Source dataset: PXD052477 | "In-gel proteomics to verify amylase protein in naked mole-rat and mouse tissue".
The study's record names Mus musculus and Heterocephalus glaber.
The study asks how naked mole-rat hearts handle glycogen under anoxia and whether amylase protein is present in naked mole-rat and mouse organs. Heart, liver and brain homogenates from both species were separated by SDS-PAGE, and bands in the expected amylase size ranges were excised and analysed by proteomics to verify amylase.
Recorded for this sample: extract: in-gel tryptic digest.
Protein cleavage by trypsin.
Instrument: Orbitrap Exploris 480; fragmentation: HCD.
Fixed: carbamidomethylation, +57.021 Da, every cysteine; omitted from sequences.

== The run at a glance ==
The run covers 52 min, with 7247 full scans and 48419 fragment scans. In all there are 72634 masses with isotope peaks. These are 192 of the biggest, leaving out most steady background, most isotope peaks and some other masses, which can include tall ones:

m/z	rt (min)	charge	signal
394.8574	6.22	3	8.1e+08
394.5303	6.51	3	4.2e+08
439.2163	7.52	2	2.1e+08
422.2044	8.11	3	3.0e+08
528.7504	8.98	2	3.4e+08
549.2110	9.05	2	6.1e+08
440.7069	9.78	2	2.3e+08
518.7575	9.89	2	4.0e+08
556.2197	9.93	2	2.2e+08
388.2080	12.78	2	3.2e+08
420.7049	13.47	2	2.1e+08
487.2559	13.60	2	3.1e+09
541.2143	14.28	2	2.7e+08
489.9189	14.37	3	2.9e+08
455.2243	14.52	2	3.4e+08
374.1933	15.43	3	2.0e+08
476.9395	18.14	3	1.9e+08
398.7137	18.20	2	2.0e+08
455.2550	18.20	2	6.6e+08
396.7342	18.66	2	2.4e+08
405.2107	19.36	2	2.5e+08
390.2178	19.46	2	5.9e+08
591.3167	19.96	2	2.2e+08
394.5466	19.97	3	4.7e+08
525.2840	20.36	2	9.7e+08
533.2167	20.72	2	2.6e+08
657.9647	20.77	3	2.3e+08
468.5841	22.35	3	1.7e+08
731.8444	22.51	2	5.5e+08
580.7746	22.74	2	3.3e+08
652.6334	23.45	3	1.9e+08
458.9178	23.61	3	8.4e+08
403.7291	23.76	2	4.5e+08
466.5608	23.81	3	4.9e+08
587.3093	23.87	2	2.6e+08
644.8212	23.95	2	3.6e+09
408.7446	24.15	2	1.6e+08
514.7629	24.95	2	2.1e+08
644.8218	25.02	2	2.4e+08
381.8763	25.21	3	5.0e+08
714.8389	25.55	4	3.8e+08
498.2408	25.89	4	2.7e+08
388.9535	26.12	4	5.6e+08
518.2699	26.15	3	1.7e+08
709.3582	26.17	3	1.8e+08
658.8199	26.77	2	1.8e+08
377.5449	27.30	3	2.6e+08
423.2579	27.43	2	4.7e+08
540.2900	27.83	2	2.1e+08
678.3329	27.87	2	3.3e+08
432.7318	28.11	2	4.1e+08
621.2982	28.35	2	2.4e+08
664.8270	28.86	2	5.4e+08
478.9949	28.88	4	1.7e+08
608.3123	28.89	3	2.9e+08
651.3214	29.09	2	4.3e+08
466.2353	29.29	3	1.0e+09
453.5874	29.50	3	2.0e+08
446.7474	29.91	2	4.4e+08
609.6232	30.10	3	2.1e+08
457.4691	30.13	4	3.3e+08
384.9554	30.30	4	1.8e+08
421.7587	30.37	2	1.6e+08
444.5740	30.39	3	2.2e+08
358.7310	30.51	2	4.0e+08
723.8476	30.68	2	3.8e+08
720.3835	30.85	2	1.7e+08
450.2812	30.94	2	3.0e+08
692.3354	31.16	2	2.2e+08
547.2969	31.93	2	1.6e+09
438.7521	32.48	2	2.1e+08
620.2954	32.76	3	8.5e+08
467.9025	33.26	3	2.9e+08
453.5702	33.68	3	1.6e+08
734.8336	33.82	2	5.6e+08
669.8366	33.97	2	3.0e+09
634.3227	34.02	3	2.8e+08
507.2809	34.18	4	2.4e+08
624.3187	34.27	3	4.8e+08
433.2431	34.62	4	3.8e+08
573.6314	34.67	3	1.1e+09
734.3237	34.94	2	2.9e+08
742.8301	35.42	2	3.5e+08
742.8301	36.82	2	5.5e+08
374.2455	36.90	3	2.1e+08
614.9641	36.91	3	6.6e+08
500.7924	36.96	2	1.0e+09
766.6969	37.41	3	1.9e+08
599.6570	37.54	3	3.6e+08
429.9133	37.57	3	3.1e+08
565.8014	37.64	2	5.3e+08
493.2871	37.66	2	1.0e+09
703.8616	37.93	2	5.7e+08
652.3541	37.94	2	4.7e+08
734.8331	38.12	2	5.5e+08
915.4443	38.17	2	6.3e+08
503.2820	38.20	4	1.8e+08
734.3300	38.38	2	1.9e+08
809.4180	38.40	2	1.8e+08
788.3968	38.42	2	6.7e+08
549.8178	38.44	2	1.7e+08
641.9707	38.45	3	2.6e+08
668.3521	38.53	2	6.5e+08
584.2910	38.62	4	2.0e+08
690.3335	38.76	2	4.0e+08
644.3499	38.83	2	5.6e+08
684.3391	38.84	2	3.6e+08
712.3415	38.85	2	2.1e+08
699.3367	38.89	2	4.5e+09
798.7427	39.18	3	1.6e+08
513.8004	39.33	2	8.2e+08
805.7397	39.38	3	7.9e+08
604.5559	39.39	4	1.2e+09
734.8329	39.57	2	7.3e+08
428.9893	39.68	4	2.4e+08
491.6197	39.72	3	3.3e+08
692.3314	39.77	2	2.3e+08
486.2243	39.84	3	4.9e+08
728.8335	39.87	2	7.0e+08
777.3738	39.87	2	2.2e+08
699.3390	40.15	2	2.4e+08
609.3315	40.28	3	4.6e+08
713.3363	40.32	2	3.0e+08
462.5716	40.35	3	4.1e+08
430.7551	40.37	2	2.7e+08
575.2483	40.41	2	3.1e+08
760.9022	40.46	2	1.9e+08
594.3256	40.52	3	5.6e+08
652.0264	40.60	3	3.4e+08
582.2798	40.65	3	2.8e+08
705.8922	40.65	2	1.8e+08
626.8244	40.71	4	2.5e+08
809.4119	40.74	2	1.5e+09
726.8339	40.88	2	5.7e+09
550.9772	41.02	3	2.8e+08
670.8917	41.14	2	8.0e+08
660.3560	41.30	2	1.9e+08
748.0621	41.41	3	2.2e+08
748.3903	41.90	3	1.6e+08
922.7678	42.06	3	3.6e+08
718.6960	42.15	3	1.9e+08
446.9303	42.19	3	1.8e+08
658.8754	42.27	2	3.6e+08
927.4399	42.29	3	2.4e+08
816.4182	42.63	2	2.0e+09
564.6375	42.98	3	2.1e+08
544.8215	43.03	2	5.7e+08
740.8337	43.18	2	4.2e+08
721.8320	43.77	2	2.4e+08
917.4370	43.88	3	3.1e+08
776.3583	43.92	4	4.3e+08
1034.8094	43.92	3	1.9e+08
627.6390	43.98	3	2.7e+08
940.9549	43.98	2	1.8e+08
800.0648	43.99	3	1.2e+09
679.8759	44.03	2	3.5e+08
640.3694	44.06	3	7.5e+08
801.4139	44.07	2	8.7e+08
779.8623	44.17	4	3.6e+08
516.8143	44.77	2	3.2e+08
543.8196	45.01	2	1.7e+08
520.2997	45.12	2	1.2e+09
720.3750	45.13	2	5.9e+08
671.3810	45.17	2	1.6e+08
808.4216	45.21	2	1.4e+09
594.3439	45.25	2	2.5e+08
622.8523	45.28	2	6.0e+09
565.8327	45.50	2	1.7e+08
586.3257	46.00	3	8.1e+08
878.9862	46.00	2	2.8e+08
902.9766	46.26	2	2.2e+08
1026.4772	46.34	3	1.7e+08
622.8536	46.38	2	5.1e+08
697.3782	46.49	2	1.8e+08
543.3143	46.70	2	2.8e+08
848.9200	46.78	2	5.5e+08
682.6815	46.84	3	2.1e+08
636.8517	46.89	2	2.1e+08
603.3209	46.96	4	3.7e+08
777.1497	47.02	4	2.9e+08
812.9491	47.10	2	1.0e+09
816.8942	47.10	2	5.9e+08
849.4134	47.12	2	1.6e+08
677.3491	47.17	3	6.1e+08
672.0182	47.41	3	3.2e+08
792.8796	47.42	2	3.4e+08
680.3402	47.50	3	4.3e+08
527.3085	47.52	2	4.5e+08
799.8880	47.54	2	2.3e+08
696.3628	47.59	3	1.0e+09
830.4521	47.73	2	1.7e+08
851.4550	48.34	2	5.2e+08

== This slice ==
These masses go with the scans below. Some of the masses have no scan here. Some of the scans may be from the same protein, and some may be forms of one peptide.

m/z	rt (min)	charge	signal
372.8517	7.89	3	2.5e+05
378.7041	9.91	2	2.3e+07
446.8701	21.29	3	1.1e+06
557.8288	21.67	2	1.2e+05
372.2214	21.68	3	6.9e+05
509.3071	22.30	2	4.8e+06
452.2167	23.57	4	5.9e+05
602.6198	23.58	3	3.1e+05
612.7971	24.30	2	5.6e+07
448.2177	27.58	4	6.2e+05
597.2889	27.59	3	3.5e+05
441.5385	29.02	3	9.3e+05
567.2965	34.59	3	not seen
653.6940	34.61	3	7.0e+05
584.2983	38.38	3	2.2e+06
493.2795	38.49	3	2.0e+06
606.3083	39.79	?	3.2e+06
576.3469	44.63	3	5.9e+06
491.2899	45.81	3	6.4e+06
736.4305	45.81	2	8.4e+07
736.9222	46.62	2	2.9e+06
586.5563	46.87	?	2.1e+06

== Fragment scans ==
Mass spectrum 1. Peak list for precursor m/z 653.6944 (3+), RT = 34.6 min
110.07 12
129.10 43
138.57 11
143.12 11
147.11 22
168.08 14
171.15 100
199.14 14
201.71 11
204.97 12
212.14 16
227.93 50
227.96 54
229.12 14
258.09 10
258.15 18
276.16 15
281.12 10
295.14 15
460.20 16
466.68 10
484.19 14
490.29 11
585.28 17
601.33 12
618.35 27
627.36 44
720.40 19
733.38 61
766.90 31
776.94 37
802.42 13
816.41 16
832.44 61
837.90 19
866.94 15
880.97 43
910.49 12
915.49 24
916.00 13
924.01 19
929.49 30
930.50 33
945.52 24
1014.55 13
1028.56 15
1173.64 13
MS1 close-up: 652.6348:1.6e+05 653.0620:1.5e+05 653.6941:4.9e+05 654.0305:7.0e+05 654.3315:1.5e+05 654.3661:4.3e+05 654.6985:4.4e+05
Assignment: VVDDKTKDLLVDQTIEK
Confidence: 99%
Annotated peaks:
m/z 171.15: a(2)
m/z 733.38: y(6)
m/z 832.44: y(7)
m/z 880.97: y(15)++
m/z 129.10: y(1)-H2O
m/z 930.50: y(16)++
m/z 618.35: y(5)
m/z 945.52: y(8)
m/z 147.11: y(1)
m/z 258.15: y(2)-H2O
m/z 460.20: internal DDKT
m/z 276.16: y(2)
m/z 199.14: b(2)
m/z 229.12: internal DL
m/z 1173.64: y(10)
m/z 1014.55: b(9)
m/z 490.29: y(4)

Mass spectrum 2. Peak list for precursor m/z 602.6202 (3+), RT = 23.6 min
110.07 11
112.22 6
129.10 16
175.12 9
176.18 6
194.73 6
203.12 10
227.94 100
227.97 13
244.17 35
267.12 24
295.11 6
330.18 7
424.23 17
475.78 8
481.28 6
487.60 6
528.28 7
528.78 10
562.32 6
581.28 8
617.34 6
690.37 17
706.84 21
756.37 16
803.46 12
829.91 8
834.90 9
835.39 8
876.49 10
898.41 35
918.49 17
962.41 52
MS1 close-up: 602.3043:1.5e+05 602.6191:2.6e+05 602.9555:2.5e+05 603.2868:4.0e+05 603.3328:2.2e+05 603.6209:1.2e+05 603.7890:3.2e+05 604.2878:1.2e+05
Assignment: M[Oxidation]FVNNEHDLQVCKR
Confidence: 99%
Annotated peaks:
m/z 267.12: a(2)
m/z 706.84: y(11)++
m/z 918.49: y(7)
m/z 690.37: y(5)
m/z 756.37: y(12)++
m/z 803.46: y(6)
m/z 110.07: H immonium
m/z 175.12: y(1)
m/z 829.91: y(13)++
m/z 528.28: y(8)++
m/z 295.11: b(2)
m/z 562.32: y(4)

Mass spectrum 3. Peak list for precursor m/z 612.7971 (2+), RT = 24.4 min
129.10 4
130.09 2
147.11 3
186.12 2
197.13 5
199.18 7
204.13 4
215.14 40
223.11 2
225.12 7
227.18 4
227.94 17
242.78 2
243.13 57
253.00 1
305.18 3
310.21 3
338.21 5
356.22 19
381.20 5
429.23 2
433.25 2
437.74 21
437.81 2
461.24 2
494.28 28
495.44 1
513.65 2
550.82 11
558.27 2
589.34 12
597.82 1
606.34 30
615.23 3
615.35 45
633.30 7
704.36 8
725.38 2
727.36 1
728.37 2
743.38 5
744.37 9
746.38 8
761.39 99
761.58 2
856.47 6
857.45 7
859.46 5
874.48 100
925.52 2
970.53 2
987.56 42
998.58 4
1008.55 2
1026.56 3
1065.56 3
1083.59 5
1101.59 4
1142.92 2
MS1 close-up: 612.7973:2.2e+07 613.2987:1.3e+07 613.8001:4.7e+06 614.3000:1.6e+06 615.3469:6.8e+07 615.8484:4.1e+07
Assignment: ELLDSDNHPGK
Confidence: 45%
Annotated peaks:
m/z 243.13: b(2)
m/z 215.14: a(2)
m/z 356.22: b(3)
m/z 225.12: b(2)-H2O
m/z 338.21: b(3)-H2O
m/z 129.10: y(1)-H2O
m/z 204.13: y(2)
m/z 147.11: y(1)
m/z 186.12: y(2)-H2O
m/z 130.09: y(1)-NH3

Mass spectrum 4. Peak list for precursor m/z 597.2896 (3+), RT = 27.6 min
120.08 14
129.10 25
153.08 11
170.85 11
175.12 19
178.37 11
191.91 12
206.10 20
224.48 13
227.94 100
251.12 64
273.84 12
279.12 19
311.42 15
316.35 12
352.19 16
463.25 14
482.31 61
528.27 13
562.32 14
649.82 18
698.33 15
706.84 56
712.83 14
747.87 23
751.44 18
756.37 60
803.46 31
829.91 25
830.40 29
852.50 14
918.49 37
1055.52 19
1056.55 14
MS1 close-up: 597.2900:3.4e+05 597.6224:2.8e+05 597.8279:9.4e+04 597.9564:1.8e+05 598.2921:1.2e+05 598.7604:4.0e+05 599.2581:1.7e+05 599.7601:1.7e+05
Relative to scan 2, the neutral mass is about 15.99 Da lighter. Recurring here: scan 2's y(1), y(4), y(6), y(7), y(8)++, y(11)++, y(12)++ and y(13)++. Shifted by that mass: scan 2's b(2) to 279.12.
Assignment: MFVNNEHDLQVCKR
Confidence: 99%
Annotated peaks:
m/z 251.12: a(2)
m/z 756.37: y(12)++
m/z 706.84: y(11)++
m/z 918.49: y(7)
m/z 803.46: y(6)
m/z 829.91: y(13)++
m/z 747.87: y(12)-NH3++
m/z 279.12: b(2)
m/z 175.12: y(1)
m/z 649.82: y(10)++
m/z 698.33: y(11)-NH3++
m/z 562.32: y(4)
m/z 463.25: y(3)
m/z 120.08: F immonium
m/z 528.27: y(8)++

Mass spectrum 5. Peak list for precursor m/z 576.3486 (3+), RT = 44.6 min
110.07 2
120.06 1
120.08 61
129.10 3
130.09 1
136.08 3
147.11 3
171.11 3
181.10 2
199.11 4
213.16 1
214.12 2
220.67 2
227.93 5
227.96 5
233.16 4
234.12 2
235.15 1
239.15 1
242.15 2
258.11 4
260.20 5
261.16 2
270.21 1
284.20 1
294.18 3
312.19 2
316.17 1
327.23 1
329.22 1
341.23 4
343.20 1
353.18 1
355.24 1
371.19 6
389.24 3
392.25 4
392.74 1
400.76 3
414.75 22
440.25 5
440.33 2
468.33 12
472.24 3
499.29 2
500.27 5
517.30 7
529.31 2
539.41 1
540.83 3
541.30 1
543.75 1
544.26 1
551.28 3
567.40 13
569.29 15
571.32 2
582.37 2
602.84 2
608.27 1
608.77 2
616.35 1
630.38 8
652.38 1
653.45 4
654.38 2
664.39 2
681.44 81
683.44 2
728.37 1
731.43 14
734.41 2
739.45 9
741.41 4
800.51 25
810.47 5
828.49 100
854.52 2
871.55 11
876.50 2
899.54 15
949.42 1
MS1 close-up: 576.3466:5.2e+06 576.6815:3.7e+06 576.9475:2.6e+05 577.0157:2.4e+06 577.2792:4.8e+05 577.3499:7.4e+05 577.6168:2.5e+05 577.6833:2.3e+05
Assignment: VRVIVNFAPTIQEIK
Confidence: 99%
Annotated peaks:
m/z 681.44: b(6)
m/z 120.08: b(2)-NH3++
m/z 414.75: y(7)++
m/z 899.54: b(8)
m/z 569.29: internal PTIQE
m/z 731.43: y(6)
m/z 567.40: b(5)
m/z 468.33: b(4)
m/z 871.55: a(8)
m/z 630.38: y(5)
m/z 517.30: y(4)
m/z 440.25: internal PTIQ
m/z 810.47: y(7)-H2O
m/z 260.20: y(2)
m/z 500.27: y(4)-NH3
m/z 199.11: internal PT
m/z 258.11: internal QE
m/z 341.23: b(6)++
m/z 129.10: y(1)-H2O
m/z 147.11: y(1)
m/z 294.18: internal PTI-H2O
m/z 389.24: y(3)
m/z 472.24: internal TIQE
m/z 171.11: internal PT-CO
m/z 214.12: internal VN
m/z 181.10: internal PT-H2O
m/z 499.29: y(4)-H2O
m/z 440.33: a(4)
m/z 242.15: internal IQ
m/z 312.19: internal PTI
m/z 539.41: a(5)
m/z 130.09: y(1)-NH3
m/z 239.15: b(2)-NH3
m/z 343.20: internal TIQ
m/z 284.20: b(5)++
m/z 316.17: internal FAP
m/z 355.24: b(3)
m/z 213.16: internal VI

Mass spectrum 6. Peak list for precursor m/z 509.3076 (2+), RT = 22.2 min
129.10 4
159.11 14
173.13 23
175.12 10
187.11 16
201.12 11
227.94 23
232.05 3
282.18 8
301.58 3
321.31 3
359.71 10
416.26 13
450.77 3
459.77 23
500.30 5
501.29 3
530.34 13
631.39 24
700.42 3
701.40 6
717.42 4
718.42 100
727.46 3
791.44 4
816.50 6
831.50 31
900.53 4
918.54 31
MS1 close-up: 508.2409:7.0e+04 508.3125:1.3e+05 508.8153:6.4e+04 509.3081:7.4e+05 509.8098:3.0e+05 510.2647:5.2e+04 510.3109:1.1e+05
Assignment: VSISTLNKR
Confidence: 99%
Annotated peaks:
m/z 718.42: y(6)
m/z 918.54: y(8)
m/z 831.50: y(7)
m/z 631.39: y(5)
m/z 173.13: internal SI-CO
m/z 459.77: y(8)++
m/z 187.11: b(2)
m/z 159.11: a(2)
m/z 530.34: y(4)
m/z 416.26: y(7)++
m/z 201.12: internal SI
m/z 359.71: y(6)++
m/z 175.12: y(1)
m/z 282.18: b(3)-H2O
m/z 701.40: y(6)-NH3
m/z 500.30: parent-H2O++
m/z 900.53: y(8)-H2O
m/z 700.42: y(6)-H2O
m/z 450.77: y(8)-H2O++

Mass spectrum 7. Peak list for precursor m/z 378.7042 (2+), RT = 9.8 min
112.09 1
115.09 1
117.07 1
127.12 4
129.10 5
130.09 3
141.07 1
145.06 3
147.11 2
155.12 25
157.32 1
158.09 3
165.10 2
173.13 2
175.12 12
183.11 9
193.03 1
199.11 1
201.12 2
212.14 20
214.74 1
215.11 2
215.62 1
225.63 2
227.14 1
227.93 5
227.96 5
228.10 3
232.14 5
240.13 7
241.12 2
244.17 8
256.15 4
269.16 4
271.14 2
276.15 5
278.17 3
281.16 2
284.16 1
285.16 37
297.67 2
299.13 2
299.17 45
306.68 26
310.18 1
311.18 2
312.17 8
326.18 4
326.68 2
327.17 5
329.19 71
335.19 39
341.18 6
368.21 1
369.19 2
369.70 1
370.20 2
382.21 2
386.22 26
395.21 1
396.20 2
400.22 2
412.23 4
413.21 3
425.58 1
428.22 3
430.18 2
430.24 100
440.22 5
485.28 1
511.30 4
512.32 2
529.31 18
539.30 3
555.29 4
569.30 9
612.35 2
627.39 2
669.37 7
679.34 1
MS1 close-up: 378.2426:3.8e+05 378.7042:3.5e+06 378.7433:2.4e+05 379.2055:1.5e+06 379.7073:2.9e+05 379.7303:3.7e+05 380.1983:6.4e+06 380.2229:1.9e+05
Assignment: SGT[Dehydrated]VTPGR
Confidence: 90%
Annotated peaks:
m/z 430.24: y(4)
m/z 329.19: y(3)
m/z 299.17: a(4)
m/z 335.19: y(7)++
m/z 306.68: y(6)++
m/z 155.12: internal T[Dehydrated]V-CO
m/z 529.31: y(5)
m/z 175.12: y(1)
m/z 183.11: internal T[Dehydrated]V
m/z 312.17: y(3)-NH3
m/z 240.13: internal GT[Dehydrated]V
m/z 669.37: y(7)
m/z 341.18: internal GT[Dehydrated]VT
m/z 232.14: y(2)
m/z 327.17: b(4)
m/z 256.15: y(5)-H2O++
m/z 326.18: y(7)-H2O++
m/z 412.23: y(4)-H2O
m/z 511.30: y(5)-H2O
m/z 145.06: b(2)
m/z 413.21: y(4)-NH3
m/z 228.10: b(3)
m/z 158.09: y(1)-NH3
m/z 428.22: b(5)
m/z 201.12: internal VT
m/z 165.10: internal T[Dehydrated]V-H2O
m/z 400.22: a(5)
m/z 173.13: internal VT-CO
m/z 215.11: y(2)-NH3
m/z 311.18: y(3)-H2O
m/z 612.35: y(6)
m/z 297.67: y(6)-H2O++
m/z 199.11: internal TP
m/z 284.16: internal T[Dehydrated]VT
m/z 117.07: a(2)
m/z 112.09: R-NH3 immonium
m/z 215.62: y(4)++
m/z 141.07: internal GT[Dehydrated]
m/z 369.70: parent-H2O++

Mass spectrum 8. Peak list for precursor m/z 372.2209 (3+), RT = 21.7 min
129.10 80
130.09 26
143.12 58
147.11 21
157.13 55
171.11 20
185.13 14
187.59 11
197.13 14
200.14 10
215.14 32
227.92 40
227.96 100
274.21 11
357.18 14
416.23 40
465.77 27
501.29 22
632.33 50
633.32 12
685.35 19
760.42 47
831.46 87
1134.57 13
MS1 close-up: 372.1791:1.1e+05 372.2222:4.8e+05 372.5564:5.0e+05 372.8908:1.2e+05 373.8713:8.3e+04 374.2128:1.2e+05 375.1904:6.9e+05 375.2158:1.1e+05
Assignment: LAVAKNELEK
Confidence: 99%
Annotated peaks:
m/z 831.46: y(7)
m/z 129.10: y(1)-H2O
m/z 143.12: internal AV-CO
m/z 157.13: a(2)
m/z 632.33: y(5)
m/z 760.42: y(6)
m/z 416.23: y(7)++
m/z 465.77: y(8)++
m/z 130.09: y(1)-NH3
m/z 501.29: y(9)++
m/z 147.11: y(1)
m/z 171.11: internal AV
m/z 357.18: internal NEL
m/z 185.13: b(2)

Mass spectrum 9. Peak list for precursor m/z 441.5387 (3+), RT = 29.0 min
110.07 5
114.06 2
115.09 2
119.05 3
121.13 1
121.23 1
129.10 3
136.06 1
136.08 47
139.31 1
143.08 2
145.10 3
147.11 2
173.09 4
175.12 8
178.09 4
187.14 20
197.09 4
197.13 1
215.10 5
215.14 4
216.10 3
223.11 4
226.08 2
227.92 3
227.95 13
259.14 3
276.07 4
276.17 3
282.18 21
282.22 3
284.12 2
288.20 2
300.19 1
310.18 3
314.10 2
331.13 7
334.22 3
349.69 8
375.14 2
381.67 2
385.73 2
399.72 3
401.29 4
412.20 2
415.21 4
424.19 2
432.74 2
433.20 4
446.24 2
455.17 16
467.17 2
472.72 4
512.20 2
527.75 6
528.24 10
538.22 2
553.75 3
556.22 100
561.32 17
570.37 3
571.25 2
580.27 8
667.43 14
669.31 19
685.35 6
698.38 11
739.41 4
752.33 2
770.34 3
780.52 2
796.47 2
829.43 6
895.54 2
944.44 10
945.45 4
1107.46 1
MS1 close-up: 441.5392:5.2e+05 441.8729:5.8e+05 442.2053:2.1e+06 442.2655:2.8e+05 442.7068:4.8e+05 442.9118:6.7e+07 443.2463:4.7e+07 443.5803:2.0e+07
Assignment: YSQDMHCLIR
Confidence: 99%
Annotated peaks:
m/z 136.08: Y immonium
m/z 561.32: y(4)
m/z 698.38: y(5)
m/z 528.24: y(8)-NH3++
m/z 944.44: y(7)
m/z 580.27: y(9)++
m/z 175.12: y(1)
m/z 349.69: y(5)++
m/z 331.13: internal SQD
m/z 829.43: y(6)
m/z 527.75: y(8)-H2O++
m/z 110.07: H immonium
m/z 223.11: a(2)
m/z 415.21: y(6)++
m/z 401.29: y(3)
m/z 472.72: y(7)++
m/z 288.20: y(2)
m/z 512.20: internal QDMH

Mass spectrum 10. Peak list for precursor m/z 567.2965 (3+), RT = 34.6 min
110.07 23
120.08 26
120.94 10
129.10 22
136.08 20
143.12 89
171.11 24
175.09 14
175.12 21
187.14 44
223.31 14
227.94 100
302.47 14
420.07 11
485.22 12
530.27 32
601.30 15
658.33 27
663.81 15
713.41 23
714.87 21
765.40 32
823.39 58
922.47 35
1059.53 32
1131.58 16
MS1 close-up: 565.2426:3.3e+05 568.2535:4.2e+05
Assignment: GITINAAHVEYSTPAR
Confidence: 99%
Annotated peaks:
m/z 143.12: a(2)
m/z 823.39: y(7)
m/z 922.47: y(8)
m/z 765.40: y(14)++
m/z 530.27: y(9)++
m/z 1059.53: y(9)
m/z 658.33: y(12)++
m/z 171.11: b(2)
m/z 110.07: H immonium
m/z 714.87: y(13)++
m/z 175.12: y(1)
m/z 136.08: Y immonium
m/z 601.30: y(11)++

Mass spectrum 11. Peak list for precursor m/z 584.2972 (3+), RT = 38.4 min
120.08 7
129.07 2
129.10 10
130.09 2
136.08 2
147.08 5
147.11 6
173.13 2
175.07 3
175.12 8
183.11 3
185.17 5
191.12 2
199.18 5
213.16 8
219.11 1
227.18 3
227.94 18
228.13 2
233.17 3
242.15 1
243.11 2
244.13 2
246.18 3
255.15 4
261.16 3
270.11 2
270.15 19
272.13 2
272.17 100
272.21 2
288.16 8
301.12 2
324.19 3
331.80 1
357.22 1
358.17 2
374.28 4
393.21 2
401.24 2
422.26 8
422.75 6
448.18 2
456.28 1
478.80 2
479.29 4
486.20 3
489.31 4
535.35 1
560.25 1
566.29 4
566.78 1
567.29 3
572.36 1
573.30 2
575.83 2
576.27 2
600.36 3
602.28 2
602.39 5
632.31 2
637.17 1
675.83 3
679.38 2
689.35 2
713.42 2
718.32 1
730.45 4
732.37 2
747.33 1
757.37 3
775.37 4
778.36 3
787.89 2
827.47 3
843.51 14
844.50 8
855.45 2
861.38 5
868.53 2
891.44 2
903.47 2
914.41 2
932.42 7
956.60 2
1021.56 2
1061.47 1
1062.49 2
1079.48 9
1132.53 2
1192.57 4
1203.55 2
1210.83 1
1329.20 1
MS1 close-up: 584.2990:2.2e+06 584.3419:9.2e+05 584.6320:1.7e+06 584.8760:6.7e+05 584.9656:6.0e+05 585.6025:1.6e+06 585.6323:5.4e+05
Assignment: SSIIFAGGDKW[Oxidation]SVDPR
Confidence: 90%
Annotated peaks:
m/z 272.17: y(2)
m/z 270.15: b(3)-H2O
m/z 175.12: y(1)
m/z 288.16: b(3)
m/z 120.08: F immonium
m/z 199.18: internal II-CO
m/z 147.08: a(2)
m/z 255.15: y(2)-NH3
m/z 775.37: y(6)
m/z 675.83: y(12)++
m/z 233.17: internal IF-CO
m/z 757.37: y(6)-H2O
m/z 175.07: b(2)
m/z 261.16: internal IF
m/z 227.18: internal II
m/z 1132.53: y(10)
m/z 1203.55: y(11)
m/z 732.37: y(13)++
m/z 573.30: y(5)
m/z 301.12: internal AGGD
m/z 358.17: internal GGDK
m/z 602.28: y(11)++
m/z 191.12: internal FA-CO
m/z 401.24: b(4)
m/z 129.07: internal AG
m/z 903.47: y(7)
m/z 566.78: y(10)++
m/z 219.11: internal FA

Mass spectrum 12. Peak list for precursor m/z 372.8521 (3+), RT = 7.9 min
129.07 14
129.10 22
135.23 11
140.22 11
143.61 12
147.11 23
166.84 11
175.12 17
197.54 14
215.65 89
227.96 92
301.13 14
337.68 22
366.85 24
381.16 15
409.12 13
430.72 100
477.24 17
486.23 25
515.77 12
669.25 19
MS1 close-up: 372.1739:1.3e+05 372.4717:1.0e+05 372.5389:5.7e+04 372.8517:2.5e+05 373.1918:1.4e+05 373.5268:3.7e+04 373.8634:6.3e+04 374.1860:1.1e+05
Assignment: QQGEEDVRR
Confidence: 95%
Annotated peaks:
m/z 430.72: y(7)++
m/z 215.65: y(3)++
m/z 486.23: y(8)-NH3++
m/z 366.85: parent-H2O+++
m/z 337.68: y(5)++
m/z 669.25: b(6)-H2O
m/z 175.12: y(1)

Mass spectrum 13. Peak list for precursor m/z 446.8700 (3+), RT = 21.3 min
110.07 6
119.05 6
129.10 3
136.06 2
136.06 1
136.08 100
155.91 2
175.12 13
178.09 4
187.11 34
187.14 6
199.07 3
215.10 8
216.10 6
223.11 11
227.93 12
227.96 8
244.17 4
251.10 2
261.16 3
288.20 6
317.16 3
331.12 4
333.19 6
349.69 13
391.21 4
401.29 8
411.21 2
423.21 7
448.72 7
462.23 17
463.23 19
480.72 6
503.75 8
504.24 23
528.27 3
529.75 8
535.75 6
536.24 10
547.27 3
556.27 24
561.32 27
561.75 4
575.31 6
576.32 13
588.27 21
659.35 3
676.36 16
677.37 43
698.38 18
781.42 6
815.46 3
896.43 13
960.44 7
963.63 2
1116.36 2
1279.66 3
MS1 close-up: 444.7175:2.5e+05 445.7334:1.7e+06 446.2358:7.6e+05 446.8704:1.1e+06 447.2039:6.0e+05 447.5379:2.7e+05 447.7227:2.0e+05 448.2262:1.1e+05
Against scan 9, the neutral mass is about 15.99 Da heavier. Recurring here: that scan's y(1), y(2), y(3), y(4), y(5) and y(5)++. Moved by the same mass, divided by the ion's charge: that scan's y(6)++ to 423.21, y(7) to 960.44, y(7)++ to 480.72, y(9)++ to 588.27.
Assignment: YSQDM[Oxidation]HCLIR
Confidence: 99%
Annotated peaks:
m/z 136.08: Y immonium
m/z 561.32: y(4)
m/z 556.27: y(9)-CH4SO++
m/z 588.27: y(9)++
m/z 698.38: y(5)
m/z 349.69: y(5)++
m/z 175.12: y(1)
m/z 223.11: a(2)
m/z 536.24: y(8)-NH3++
m/z 401.29: y(3)
m/z 960.44: y(7)
m/z 448.72: y(7)-CH4SO++
m/z 423.21: y(6)++
m/z 480.72: y(7)++
m/z 535.75: y(8)-H2O++
m/z 110.07: H immonium
m/z 288.20: y(2)
m/z 781.42: y(6)-CH4SO
m/z 391.21: y(6)-CH4SO++
m/z 331.12: internal SQD
m/z 251.10: b(2)
Probably mixed in: DVTLEASR, charge 2, m/z 445.73; its peaks: b(2) 215.10, y(3) 333.19, y(4) 462.23, y(5) 575.31, y(6) 676.36

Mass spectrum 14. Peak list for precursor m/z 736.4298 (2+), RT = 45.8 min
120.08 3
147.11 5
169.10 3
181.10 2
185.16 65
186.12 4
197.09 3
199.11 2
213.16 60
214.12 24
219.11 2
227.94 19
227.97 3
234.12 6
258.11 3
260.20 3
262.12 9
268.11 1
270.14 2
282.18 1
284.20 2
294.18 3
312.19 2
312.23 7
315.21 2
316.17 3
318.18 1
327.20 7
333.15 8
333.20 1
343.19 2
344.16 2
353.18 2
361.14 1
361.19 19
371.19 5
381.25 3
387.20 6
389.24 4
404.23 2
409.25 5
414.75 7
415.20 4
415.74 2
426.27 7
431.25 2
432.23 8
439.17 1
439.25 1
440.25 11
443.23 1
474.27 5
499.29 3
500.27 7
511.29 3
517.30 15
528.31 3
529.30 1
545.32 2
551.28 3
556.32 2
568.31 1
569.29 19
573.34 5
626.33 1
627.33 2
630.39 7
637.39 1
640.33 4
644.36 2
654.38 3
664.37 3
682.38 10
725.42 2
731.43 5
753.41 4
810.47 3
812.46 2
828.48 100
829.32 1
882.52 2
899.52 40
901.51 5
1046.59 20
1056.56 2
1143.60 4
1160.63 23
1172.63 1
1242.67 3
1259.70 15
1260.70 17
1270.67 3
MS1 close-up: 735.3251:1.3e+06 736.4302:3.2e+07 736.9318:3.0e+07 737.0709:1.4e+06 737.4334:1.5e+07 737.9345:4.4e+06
Compared with scan 5, the neutral mass is about 255.18 Da lighter. Shared peaks include scan 5's y(1), y(2), y(3), y(4), y(5), y(6) and y(7)++. Moved by the same mass: scan 5's b(6) to 426.27 (b(4) here).
Assignment: VIVNFAPTIQEIK
Confidence: 99%
Annotated peaks:
m/z 828.48: y(7)
m/z 185.16: a(2)
m/z 213.16: b(2)
m/z 899.52: y(8)
m/z 214.12: internal VN
m/z 1160.63: y(10)
m/z 1046.59: y(9)
m/z 361.19: internal VNF
m/z 569.29: internal PTIQE
m/z 1260.70: y(11) iso1
m/z 1259.70: y(11)
m/z 517.30: y(4)
m/z 440.25: internal PTIQ
m/z 682.38: internal PTIQEI
m/z 262.12: internal NF
m/z 432.23: internal VNFA
m/z 333.15: internal NFA
m/z 327.20: internal IVN
m/z 312.23: b(3)
m/z 630.39: y(5)
m/z 414.75: y(7)++
m/z 500.27: y(4)-NH3
m/z 426.27: b(4)
m/z 234.12: internal NF-CO
m/z 147.11: y(1)
m/z 731.43: y(6)
m/z 573.34: b(5)
m/z 474.27: internal IVNF
m/z 371.19: internal IQE
m/z 409.25: b(4)-NH3
m/z 389.24: y(3)
m/z 186.12: internal VN-CO
m/z 1143.60: y(10)-NH3
m/z 260.20: y(2)
m/z 810.47: y(7)-H2O
m/z 316.17: internal FAP
m/z 1242.67: y(11)-NH3
m/z 294.18: internal PTI-H2O
m/z 120.08: F immonium
m/z 258.11: internal QE
m/z 499.29: y(4)-H2O
m/z 169.10: internal AP
m/z 199.11: internal PT
m/z 312.19: internal PTI
m/z 556.32: b(5)-NH3
m/z 353.18: internal IQE-H2O
m/z 219.11: internal FA
m/z 181.10: internal PT-H2O
m/z 270.14: internal APT

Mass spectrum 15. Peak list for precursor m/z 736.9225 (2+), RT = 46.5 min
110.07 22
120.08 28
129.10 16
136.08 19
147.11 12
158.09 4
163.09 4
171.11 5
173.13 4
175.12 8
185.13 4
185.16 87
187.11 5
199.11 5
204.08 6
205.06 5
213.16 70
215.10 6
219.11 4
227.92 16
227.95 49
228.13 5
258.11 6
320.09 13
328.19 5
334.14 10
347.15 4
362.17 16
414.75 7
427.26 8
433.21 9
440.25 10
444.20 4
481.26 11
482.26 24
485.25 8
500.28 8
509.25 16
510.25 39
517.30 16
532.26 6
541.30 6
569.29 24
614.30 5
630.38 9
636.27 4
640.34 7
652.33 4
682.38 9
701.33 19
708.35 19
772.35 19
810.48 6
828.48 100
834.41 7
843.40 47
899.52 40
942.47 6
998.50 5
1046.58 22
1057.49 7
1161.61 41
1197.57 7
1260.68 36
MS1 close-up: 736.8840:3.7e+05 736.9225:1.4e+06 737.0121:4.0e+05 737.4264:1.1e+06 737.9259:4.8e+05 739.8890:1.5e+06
Relative to scan 14, the neutral mass is about 0.99 Da heavier. Recurring here: that scan's b(2), y(1), y(4), y(5), y(7), y(7)++, y(8) and y(9). Moved by the same mass: that scan's b(4) to 427.26, y(10) to 1161.61, y(11) to 1260.68.
Assignment: VIVN[Deamidated]FAPTIQEIK
Confidence: 99%
Annotated peaks:
m/z 828.48: y(7)
m/z 185.16: a(2)
m/z 213.16: b(2)
m/z 1161.61: y(10)
m/z 899.52: y(8)
m/z 1260.68: y(11)
m/z 120.08: F immonium
m/z 569.29: internal PTIQE
m/z 1046.58: y(9)
m/z 362.17: internal VN[Deamidated]F
m/z 129.10: y(1)-H2O
m/z 517.30: y(4)
m/z 147.11: y(1)
m/z 334.14: internal N[Deamidated]FA
m/z 440.25: internal PTIQ
m/z 682.38: internal PTIQEI
m/z 630.38: y(5)
m/z 500.28: y(4)-NH3
m/z 427.26: b(4)
m/z 414.75: y(7)++
m/z 215.10: internal VN[Deamidated]
m/z 810.48: y(7)-H2O
m/z 258.11: internal QE
m/z 328.19: internal IVN[Deamidated]
m/z 171.11: internal PT-CO
m/z 199.11: internal PT
m/z 187.11: internal VN[Deamidated]-CO
m/z 219.11: internal FA

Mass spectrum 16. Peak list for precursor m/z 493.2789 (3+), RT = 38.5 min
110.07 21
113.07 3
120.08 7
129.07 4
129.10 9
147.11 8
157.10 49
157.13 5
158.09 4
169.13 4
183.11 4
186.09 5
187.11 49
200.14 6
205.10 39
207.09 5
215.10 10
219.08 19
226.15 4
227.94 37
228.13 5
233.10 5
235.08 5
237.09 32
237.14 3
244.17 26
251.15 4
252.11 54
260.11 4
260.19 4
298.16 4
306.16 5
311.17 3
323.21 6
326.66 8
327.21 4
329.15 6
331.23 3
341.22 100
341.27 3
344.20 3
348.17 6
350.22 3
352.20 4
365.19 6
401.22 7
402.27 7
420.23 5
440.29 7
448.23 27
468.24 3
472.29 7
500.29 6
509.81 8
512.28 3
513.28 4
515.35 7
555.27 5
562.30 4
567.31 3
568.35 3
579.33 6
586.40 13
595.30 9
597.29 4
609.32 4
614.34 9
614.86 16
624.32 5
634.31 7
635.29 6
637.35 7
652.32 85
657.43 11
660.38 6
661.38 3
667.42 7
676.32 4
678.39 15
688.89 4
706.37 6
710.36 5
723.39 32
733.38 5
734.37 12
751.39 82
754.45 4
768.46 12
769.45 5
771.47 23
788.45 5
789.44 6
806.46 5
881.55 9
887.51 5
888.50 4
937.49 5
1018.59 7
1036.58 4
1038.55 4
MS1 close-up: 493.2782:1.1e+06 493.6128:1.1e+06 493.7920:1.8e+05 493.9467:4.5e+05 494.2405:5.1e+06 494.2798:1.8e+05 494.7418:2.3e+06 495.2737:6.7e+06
Assignment: TMQVHLTVQVPPK
Confidence: 99%
Annotated peaks:
m/z 341.22: y(3)
m/z 205.10: a(2)
m/z 244.17: y(2)
m/z 110.07: H immonium
m/z 614.86: y(11)-NH3++
m/z 768.46: y(7)
m/z 881.55: y(8)
m/z 129.10: y(1)-H2O
m/z 509.81: y(9)++
m/z 147.11: y(1)
m/z 1018.59: y(9)
m/z 667.42: y(6)
m/z 440.29: y(4)
m/z 323.21: y(3)-H2O
m/z 365.19: internal QVH
m/z 233.10: b(2)
m/z 710.36: b(6)
m/z 352.20: internal HLT
m/z 609.32: b(11)-NH3++
m/z 226.15: y(2)-H2O
m/z 327.21: internal VQV
m/z 688.89: y(12)++
m/z 597.29: b(5)
m/z 1038.55: b(9)
m/z 568.35: y(5)
Probably mixed in: DVNAAIAAIK, charge 2, m/z 493.29; its peaks: b(2) 215.10, b(3) 329.15, y(3) 331.23, y(4) 402.27, y(5) 515.35, y(7) 657.43, y(8) 771.47

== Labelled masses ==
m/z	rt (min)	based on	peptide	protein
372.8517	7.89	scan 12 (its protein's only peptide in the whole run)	QQGEEDVRR	Celf6 (rests on one peptide)
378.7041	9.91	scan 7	SGT[Dehydrated]VTPGR	Negr1
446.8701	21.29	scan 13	YSQDM[Oxidation]HCLIR	Aak1
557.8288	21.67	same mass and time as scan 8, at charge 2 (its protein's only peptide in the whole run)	LAVAKNELEK	Luzp2 (rests on one peptide)
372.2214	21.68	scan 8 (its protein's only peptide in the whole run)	LAVAKNELEK	Luzp2 (rests on one peptide)
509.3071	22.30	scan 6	VSISTLNKR	Negr1
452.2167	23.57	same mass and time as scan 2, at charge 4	M[Oxidation]FVNNEHDLQVCKR	Aak1
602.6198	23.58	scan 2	M[Oxidation]FVNNEHDLQVCKR	Aak1
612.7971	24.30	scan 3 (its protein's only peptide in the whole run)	ELLDSDNHPGK (only a guess)	Fnip1, if the peptide is right (rests on one peptide)
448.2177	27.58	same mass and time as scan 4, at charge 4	MFVNNEHDLQVCKR	Aak1
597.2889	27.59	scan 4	MFVNNEHDLQVCKR	Aak1
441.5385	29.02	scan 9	YSQDMHCLIR	Aak1
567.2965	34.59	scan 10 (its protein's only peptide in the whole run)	GITINAAHVEYSTPAR	TUFM (rests on one peptide)
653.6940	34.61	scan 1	VVDDKTKDLLVDQTIEK	Numbl
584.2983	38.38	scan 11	SSIIFAGGDKW[Oxidation]SVDPR	Negr1
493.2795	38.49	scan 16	TMQVHLTVQVPPK	Negr1
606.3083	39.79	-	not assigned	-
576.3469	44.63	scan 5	VRVIVNFAPTIQEIK	Negr1
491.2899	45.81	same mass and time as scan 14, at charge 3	VIVNFAPTIQEIK	Negr1
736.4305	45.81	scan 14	VIVNFAPTIQEIK	Negr1
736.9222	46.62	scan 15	VIVN[Deamidated]FAPTIQEIK	Negr1
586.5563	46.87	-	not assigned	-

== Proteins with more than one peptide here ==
- Scans 2, 4, 9 and 13: 2 peptides of AP2-associated protein kinase 1 (Aak1, Q3UHJ0, Mus musculus). These scans cover residues 76-89 and 282-291 of its 959 residues.
- Scans 5, 6, 7, 11, 14, 15 and 16: 6 peptides of Neuronal growth regulator 1 (Negr1, Q80Z24, Mus musculus). These scans cover residues 69-93, 122-134 and 211-233 of its 348 residues.